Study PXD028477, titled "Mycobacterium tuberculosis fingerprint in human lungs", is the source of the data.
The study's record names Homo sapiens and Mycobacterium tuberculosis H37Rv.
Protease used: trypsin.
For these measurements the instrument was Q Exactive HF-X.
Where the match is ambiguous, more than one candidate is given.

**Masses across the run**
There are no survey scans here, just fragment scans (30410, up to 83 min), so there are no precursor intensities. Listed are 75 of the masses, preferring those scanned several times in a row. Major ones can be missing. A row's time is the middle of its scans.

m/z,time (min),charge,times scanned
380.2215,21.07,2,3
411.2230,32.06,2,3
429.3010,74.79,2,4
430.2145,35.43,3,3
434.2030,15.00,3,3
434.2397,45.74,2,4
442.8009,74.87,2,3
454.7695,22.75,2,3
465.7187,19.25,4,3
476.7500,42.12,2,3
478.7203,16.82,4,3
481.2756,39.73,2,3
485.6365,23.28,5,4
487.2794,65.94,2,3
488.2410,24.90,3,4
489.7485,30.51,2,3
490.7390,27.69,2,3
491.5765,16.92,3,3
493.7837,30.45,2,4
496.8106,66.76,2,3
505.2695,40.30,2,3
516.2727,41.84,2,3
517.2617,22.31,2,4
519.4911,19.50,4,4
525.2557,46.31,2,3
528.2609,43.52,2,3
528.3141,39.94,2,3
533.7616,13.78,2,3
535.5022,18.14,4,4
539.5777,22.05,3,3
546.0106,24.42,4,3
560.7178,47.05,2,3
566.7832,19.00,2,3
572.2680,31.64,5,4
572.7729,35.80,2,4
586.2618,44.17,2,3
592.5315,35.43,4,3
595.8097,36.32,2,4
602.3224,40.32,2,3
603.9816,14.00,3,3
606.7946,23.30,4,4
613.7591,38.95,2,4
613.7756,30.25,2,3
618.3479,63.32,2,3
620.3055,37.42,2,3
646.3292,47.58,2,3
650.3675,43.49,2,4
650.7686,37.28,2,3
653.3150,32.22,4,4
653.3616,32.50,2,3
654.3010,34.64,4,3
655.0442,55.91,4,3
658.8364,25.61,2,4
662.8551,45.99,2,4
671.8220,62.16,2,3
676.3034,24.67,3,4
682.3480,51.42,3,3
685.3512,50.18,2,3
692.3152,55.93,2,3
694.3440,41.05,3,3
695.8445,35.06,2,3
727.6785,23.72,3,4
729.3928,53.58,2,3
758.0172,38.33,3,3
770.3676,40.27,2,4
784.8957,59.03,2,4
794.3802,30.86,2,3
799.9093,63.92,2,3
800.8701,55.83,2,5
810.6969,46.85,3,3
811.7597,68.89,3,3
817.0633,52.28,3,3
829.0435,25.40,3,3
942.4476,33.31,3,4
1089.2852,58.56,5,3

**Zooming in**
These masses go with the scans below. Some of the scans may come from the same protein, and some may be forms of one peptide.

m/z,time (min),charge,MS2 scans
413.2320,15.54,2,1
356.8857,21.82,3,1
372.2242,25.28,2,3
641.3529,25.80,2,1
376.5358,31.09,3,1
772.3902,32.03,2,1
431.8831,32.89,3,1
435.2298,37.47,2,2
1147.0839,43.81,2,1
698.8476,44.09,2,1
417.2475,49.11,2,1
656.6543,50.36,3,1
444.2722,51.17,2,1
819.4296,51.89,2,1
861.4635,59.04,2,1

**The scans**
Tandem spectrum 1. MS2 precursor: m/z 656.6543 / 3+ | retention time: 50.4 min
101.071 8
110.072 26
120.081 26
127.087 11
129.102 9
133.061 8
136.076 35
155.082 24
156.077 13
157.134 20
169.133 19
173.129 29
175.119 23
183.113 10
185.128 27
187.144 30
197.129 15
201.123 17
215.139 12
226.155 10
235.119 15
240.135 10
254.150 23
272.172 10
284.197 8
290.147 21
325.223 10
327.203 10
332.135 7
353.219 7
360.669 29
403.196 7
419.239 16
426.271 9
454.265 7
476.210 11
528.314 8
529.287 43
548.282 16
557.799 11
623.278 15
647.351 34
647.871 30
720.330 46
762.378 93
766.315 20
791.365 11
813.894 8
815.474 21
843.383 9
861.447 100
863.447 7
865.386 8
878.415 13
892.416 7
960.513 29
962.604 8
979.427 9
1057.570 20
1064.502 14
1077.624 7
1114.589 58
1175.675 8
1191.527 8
Possible identities:
1. LAVLDQHGDDLAPFADDR (99%)
Fragment annotation:
  175.119 y1 +R
  290.147 y2 +D
  476.210 y4 +AD
  623.278 y5 +F
  720.330 y6 +P
  360.669 y6++
  791.365 y7 +A
  1191.527 y11
  892.416 y16++
  185.128 b2 +LA
  284.197 b3 +V
  1064.502 b10
  157.134 a2
  101.071 Q immonium
  110.072 H immonium
  120.081 F immonium

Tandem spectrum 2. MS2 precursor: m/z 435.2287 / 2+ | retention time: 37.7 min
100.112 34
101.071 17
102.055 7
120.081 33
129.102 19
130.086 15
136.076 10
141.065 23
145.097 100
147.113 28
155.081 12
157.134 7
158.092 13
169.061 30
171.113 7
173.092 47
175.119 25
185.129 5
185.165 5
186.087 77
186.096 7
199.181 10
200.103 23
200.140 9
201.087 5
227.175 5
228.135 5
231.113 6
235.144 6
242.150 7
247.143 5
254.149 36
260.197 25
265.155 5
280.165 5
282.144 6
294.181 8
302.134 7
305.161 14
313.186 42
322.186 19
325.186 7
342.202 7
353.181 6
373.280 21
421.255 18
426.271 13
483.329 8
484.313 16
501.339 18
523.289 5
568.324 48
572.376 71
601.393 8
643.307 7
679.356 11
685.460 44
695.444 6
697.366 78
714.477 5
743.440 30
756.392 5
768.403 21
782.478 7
Possible identities:
1. TAEFVFR (99%)
Fragment annotation:
  175.119 y1 +R
  322.186 y2 +F
  421.255 y3 +V
  568.324 y4 +F
  697.366 y5 +E
  768.403 y6 +A
  173.092 b2 +TA
  302.134 b3 +E
  158.092 y1-NH3
  305.161 y2-NH3
  679.356 y5-H2O
  155.081 b2-H2O
  145.097 a2
  102.055 E immonium
  120.081 F immonium

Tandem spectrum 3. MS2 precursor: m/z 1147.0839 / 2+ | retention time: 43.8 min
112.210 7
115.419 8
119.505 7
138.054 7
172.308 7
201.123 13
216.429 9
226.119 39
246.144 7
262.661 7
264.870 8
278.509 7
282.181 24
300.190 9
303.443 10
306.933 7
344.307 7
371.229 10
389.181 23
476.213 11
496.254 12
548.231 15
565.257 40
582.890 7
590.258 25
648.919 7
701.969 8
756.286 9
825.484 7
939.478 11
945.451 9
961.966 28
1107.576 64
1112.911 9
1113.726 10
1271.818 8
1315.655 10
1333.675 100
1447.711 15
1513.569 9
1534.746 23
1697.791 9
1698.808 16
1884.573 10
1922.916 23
Possible identities:
1. VTVAPQYSNPEPAGTATITGYR (90%)
Fragment annotation:
  496.254 y4
  939.478 y9
  1107.576 y11 +PA
  1333.675 y13 +PE
  1447.711 y14 +N
  1534.746 y15 +S
  1697.791 y16 +Y
  1922.916 y18 +PQ
  961.966 y18++
  201.123 b2 +VT
  300.190 b3 +V
  371.229 b4 +A
  1315.655 y13-H2O
  282.181 b3-H2O
  226.119 int. PQ
  389.181 int. PQY
  476.213 int. PQYS
  590.258 int. PQYSN
  1698.808 y16 isotope

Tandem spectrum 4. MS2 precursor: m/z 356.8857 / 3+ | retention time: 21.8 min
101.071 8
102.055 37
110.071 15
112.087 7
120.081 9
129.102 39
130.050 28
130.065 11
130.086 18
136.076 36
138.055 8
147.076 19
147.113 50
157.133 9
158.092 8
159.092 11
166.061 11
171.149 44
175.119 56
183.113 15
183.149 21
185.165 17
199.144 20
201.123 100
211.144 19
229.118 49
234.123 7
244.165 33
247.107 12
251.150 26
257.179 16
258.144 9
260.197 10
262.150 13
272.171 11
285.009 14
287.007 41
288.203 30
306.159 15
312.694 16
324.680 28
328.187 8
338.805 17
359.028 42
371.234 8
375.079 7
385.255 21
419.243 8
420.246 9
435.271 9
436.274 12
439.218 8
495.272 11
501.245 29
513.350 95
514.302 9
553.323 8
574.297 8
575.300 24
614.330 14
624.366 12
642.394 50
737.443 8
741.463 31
Possible identities:
1. VEVVEPLRK (99%)
Fragment annotation:
  147.113 y1 +K
  513.350 y4 +PLR
  257.179 y4++
  642.394 y5 +E
  741.463 y6 +V
  371.234 y6++
  229.118 b2 +VE
  328.187 b3 +V
  129.102 y1-H2O
  130.086 y1-NH3
  312.694 y5-H2O++
  201.123 a2
  102.055 E immonium
  112.087 R-NH3 immonium

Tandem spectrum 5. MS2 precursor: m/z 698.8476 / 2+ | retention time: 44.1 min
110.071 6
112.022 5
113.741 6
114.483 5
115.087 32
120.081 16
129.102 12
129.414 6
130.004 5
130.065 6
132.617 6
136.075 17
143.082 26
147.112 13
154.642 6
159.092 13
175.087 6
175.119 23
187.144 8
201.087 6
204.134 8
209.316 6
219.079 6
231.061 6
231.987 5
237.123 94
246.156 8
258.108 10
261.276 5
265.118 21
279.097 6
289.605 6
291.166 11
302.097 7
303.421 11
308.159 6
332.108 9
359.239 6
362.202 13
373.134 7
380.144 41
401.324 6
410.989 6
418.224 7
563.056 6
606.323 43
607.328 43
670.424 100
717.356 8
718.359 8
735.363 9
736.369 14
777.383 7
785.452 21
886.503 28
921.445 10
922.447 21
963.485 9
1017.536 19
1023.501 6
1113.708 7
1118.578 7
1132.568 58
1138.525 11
Possible identities:
1. TYDMTDPTIIAR (90%)
Fragment annotation:
  175.119 y1 +R
  246.156 y2 +A
  359.239 y3 +I
  670.424 y6 +PTI
  785.452 y7 +D
  886.503 y8 +T
  1017.536 y9 +M
  1132.568 y10 +D
  265.118 b2 +TY
  380.144 b3 +D
  237.123 a2
  279.097 int. YD
  136.075 Y immonium
Probable second peptide in the scan: AADDTWEPFASGK (2+, m/z 697.81): b2 143.082, y1 147.112, y2 204.134, b3 258.108, y3 291.166, y4 362.202, b4 373.134, y6 606.323, y7 735.363, y8 921.445

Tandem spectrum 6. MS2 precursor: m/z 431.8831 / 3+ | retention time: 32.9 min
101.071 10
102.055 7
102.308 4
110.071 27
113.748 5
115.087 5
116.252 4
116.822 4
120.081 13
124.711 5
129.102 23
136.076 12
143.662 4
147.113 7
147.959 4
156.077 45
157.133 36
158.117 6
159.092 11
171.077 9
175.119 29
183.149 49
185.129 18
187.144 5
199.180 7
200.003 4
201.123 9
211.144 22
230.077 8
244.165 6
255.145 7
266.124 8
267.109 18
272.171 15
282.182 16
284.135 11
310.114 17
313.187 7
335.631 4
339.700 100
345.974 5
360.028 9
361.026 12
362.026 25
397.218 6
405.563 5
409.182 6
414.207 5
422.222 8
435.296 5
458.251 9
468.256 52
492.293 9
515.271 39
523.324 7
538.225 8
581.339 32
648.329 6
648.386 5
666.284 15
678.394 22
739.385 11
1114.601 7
Possible identities:
1. DGHVEQLGWPR (99%)
Fragment annotation:
  175.119 y1 +R
  272.171 y2 +P
  458.251 y3 +W
  515.271 y4 +G
  310.114 b3 +DGH
  409.182 b4 +V
  538.225 b5 +E
  666.284 b6 +Q
  255.145 y2-NH3
  739.385 y6-NH3
  101.071 Q immonium
  102.055 E immonium
  110.071 H immonium
  159.092 W immonium

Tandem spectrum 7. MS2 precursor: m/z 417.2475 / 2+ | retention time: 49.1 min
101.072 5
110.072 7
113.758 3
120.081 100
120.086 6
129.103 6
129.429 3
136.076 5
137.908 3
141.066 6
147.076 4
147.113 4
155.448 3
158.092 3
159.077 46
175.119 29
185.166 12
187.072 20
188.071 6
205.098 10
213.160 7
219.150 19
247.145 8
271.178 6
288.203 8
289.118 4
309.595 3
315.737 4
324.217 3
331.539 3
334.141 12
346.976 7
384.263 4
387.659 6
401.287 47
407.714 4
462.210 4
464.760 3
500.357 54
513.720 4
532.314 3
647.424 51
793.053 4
Possible identities:
1. DAFVLIR (99%)
Fragment annotation:
  175.119 y1 +R
  288.203 y2 +I
  401.287 y3 +L
  500.357 y4 +V
  647.424 y5 +F
  324.217 y5++
  187.072 b2 +DA
  334.141 b3 +F
  158.092 y1-NH3
  271.178 y2-NH3
  384.263 y3-NH3
  159.077 a2
  185.166 int. VL-CO
  213.160 int. VL
  219.150 int. FV-CO
  247.145 int. FV
  120.081 F immonium

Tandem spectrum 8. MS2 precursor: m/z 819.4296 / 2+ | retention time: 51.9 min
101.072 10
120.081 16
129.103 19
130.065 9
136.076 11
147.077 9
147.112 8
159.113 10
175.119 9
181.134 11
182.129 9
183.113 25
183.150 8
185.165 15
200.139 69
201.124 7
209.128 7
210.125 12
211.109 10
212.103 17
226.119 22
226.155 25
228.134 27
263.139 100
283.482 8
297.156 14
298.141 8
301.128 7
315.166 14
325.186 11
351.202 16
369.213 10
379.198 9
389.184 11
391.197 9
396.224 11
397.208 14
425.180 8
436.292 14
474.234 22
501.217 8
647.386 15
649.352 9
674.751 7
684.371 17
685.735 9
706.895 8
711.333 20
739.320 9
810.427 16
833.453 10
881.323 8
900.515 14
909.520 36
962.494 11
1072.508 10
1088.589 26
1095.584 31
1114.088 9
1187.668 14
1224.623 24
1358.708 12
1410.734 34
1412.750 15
Possible identities:
1. QVSVEGEPKPLPNPF (99%)
Fragment annotation:
  263.139 y2 +PF
  474.234 y4 +PN
  684.371 y6 +PL
  909.520 y8 +PK
  1095.584 y10 +GE
  1224.623 y11 +E
  1410.734 y13 +SV
  228.134 b2 +QV
  315.166 b3 +S
  210.125 b2-H2O
  211.109 b2-NH3
  297.156 b3-H2O
  298.141 b3-NH3
  396.224 b4-H2O
  397.208 b4-NH3
  711.333 b7-H2O
  101.072 a1
  200.139 a2
  810.427 prec-H2O++
  212.103 int. PN
  226.155 int. PK
  325.186 int. LPN
  436.292 int. PKPL
  647.386 int. PKPLPN
  120.081 F immonium

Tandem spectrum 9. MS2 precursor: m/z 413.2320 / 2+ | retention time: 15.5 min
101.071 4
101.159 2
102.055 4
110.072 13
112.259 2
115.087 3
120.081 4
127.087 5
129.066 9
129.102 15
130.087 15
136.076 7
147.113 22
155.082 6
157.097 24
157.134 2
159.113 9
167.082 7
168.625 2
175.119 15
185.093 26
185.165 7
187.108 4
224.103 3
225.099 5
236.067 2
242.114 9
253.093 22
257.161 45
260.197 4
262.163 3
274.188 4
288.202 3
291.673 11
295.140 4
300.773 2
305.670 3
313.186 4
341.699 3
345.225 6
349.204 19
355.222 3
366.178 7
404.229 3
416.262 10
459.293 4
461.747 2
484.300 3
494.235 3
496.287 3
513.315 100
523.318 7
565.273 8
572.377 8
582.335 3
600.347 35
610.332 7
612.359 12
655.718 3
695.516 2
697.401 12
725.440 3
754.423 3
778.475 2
Possible identities:
1. AGPSPAAVR (99%)
Fragment annotation:
  175.119 y1 +R
  274.188 y2 +V
  345.225 y3 +A
  416.262 y4 +A
  513.315 y5 +P
  257.161 y5++
  600.347 y6 +S
  697.401 y7 +P
  349.204 y7++
  754.423 y8 +G
  129.066 b2 +AG
  496.287 y5-NH3
  582.335 y6-H2O
  291.673 y6-H2O++
  295.140 b4-H2O
  101.071 a2
  404.229 prec-H2O++
  127.087 int. GP-CO
  155.082 int. GP
  157.097 int. PS-CO
  167.082 int. PS-H2O
  185.093 int. PS
  224.103 int. GPS-H2O
  242.114 int. GPS

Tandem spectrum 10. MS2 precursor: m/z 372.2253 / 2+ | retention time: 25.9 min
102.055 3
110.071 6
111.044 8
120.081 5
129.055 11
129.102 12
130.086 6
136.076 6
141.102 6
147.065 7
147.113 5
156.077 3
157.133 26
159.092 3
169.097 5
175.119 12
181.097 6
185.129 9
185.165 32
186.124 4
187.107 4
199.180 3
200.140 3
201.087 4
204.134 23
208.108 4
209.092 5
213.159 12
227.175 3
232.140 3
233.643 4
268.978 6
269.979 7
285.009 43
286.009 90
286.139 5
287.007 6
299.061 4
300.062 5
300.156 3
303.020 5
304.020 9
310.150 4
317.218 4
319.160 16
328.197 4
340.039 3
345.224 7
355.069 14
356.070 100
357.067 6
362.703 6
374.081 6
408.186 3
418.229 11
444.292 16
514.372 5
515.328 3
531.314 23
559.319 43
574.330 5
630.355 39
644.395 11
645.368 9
Possible identities:
1. IADVLGR (99%)
Fragment annotation:
  175.119 y1 +R
  232.140 y2 +G
  345.224 y3 +L
  444.292 y4 +V
  559.319 y5 +D
  630.355 y6 +A
  185.129 b2 +IA
  300.156 b3 +D
  328.197 y3-NH3
  157.133 a2
  286.139 int. ADV

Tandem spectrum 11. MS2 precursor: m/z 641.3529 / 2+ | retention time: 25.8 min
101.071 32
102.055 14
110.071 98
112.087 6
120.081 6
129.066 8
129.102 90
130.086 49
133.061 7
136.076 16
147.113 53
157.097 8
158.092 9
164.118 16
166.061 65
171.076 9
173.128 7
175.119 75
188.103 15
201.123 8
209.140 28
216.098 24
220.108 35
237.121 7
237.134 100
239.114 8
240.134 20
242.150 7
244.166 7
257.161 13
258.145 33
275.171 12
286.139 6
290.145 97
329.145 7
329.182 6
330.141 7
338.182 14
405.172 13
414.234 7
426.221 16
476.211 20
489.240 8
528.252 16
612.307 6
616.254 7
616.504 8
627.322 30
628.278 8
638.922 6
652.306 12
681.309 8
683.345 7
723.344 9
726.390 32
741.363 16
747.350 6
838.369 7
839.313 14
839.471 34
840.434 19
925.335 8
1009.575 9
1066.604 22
Possible identities:
1. NTGGLLVVTHDR (90%)
Fragment annotation:
  175.119 y1 +R
  290.145 y2 +D
  528.252 y4 +TH
  627.322 y5 +V
  726.390 y6 +V
  839.471 y7 +L
  1009.575 y9 +GL
  1066.604 y10 +G
  216.098 b2 +NT
  330.141 b4 +GG
  158.092 y1-NH3
  188.103 a2
  329.182 int. TGGL
  338.182 int. VTH
  110.071 H immonium
  112.087 R-NH3 immonium

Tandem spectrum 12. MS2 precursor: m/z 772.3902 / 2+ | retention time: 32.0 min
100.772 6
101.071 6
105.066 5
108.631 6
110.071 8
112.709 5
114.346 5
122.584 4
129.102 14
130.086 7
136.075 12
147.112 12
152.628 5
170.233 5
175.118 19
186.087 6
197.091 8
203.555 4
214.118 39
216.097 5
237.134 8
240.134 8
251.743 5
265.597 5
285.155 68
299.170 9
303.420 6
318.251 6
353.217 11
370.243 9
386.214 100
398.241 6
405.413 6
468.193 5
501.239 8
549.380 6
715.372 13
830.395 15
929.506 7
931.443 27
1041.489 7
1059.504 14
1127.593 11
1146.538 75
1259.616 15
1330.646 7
Possible identities:
1. VNALSQTDTLDPNR (99%)
Fragment annotation:
  175.118 y1 +R
  386.214 y3 +PN
  501.239 y4 +D
  715.372 y6 +TL
  830.395 y7 +D
  931.443 y8 +T
  1059.504 y9 +Q
  1146.538 y10 +S
  1259.616 y11 +L
  1330.646 y12 +A
  214.118 b2 +VN
  285.155 b3 +A
  398.241 b4 +L
  1041.489 y9-H2O
  197.091 b2-NH3
  370.243 a4
  186.087 int. NA
  216.097 int. SQ
  299.170 int. NAL
  101.071 Q immonium

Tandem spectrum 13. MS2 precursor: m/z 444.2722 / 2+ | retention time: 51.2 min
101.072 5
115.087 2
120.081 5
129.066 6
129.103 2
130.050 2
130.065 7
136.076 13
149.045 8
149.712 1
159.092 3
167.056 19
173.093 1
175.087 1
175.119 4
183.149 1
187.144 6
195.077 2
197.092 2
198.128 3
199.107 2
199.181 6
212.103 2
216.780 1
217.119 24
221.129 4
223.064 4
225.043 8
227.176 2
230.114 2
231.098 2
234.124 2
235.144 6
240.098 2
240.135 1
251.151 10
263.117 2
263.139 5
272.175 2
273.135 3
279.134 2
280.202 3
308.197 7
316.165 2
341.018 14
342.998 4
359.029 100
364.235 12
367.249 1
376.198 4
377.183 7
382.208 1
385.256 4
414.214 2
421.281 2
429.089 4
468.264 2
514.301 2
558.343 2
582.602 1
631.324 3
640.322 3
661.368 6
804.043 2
Possible identities:
1. LLFEPLR (25%)
2. ILFEPLR (25%)
The sequence fits with Ile and with Leu.
Fragment annotation (top candidate):
  175.119 y1 +R
  385.256 y3 +PL
  514.301 y4 +E
  661.368 y5 +F
  227.176 b2 +LL
  367.249 y3-H2O
  199.181 a2
  120.081 F immonium

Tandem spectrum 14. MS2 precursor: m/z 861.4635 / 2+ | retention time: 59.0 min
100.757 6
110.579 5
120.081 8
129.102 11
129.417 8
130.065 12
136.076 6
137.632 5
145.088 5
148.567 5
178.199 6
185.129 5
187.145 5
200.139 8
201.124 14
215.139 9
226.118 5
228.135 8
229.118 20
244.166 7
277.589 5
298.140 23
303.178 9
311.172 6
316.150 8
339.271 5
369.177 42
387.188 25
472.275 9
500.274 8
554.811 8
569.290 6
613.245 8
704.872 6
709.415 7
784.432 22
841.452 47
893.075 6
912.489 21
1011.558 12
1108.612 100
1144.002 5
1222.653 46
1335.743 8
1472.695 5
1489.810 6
Possible identities:
1. DLSAINPVAGPAELAAGR (99%)
Fragment annotation:
  303.178 y3 +AGR
  784.432 y8
  841.452 y9 +G
  912.489 y10 +A
  1011.558 y11 +V
  1108.612 y12 +P
  554.811 y12++
  1222.653 y13 +N
  1335.743 y14 +I
  229.118 b2 +DL
  316.150 b3 +S
  387.188 b4 +A
  500.274 b5 +I
  298.140 b3-H2O
  369.177 b4-H2O
  201.124 a2
  472.275 a5
  185.129 int. AI
  200.139 int. IN-CO
  226.118 int. AGP
  228.135 int. IN
  311.172 int. NPV

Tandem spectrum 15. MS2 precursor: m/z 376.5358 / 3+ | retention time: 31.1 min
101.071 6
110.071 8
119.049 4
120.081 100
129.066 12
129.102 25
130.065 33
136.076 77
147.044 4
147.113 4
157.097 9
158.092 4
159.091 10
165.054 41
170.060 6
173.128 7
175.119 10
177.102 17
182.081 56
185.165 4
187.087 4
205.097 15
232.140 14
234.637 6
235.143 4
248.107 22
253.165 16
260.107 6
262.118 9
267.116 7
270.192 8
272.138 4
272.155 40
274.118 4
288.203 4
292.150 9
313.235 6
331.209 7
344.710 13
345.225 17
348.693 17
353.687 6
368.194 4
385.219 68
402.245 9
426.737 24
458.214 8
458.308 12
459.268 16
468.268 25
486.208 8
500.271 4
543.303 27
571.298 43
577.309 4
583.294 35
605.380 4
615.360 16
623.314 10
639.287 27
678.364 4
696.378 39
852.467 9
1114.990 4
Possible identities:
1. AGFGVIDHVGR (99%)
Fragment annotation:
  175.119 y1 +R
  232.140 y2 +G
  331.209 y3 +V
  468.268 y4 +H
  234.637 y4++
  583.294 y5 +D
  292.150 y5++
  696.378 y6 +I
  348.693 y6++
  852.467 y8 +GV
  426.737 y8++
  500.271 y9++ +F
  129.066 b2 +AG
  158.092 y1-NH3
  678.364 y6-H2O
  101.071 a2
  262.118 int. GFG
  110.071 H immonium
  120.081 F immonium

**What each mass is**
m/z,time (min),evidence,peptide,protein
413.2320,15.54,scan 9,AGPSPAAVR,Probable conserved transmembrane protein (P96235)
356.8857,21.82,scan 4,VEVVEPLRK,Conserved protein (O53319)
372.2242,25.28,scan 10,IADVLGR,yjjK
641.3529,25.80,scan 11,NTGGLLVVTHDR,yjjK
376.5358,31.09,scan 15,AGFGVIDHVGR,Conserved protein (O53319)
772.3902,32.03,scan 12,VNALSQTDTLDPNR,yjjK
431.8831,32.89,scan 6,DGHVEQLGWPR,Conserved protein (O53319)
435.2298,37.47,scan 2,TAEFVFR,moxR2
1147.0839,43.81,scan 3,VTVAPQYSNPEPAGTATITGYR,lpqG
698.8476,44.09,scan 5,TYDMTDPTIIAR,Conserved protein (O53319)
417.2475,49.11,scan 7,DAFVLIR,Conserved protein (O53319)
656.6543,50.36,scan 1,LAVLDQHGDDLAPFADDR,yjjK
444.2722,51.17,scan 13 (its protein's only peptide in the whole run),LLFEPLR (only a guess),"ACER3, if the peptide is right (rests on one peptide)"
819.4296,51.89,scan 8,QVSVEGEPKPLPNPF,moxR2
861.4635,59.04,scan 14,DLSAINPVAGPAELAAGR,moxR2

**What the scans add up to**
- Scans 1, 10, 11 and 12: 4 peptides of ABC transporter ATP-binding protein (yjjK, A0A066S7A6). These scans cover residues 69-82, 172-183 and 354-378 of its 591 residues.
- Scans 2, 8 and 14: 3 peptides of Probable methanol dehydrogenase transcriptional regulatory protein MoxR2 (moxR2, I6YGX9). These scans cover residues 132-138, 171-185 and 239-256 of its 358 residues.
- Scans 4, 5, 6, 7 and 15: 5 peptides of Conserved protein (Rv3169, O53319). These scans cover residues 61-67, 95-103, 238-248 and 314-336 of its 374 residues.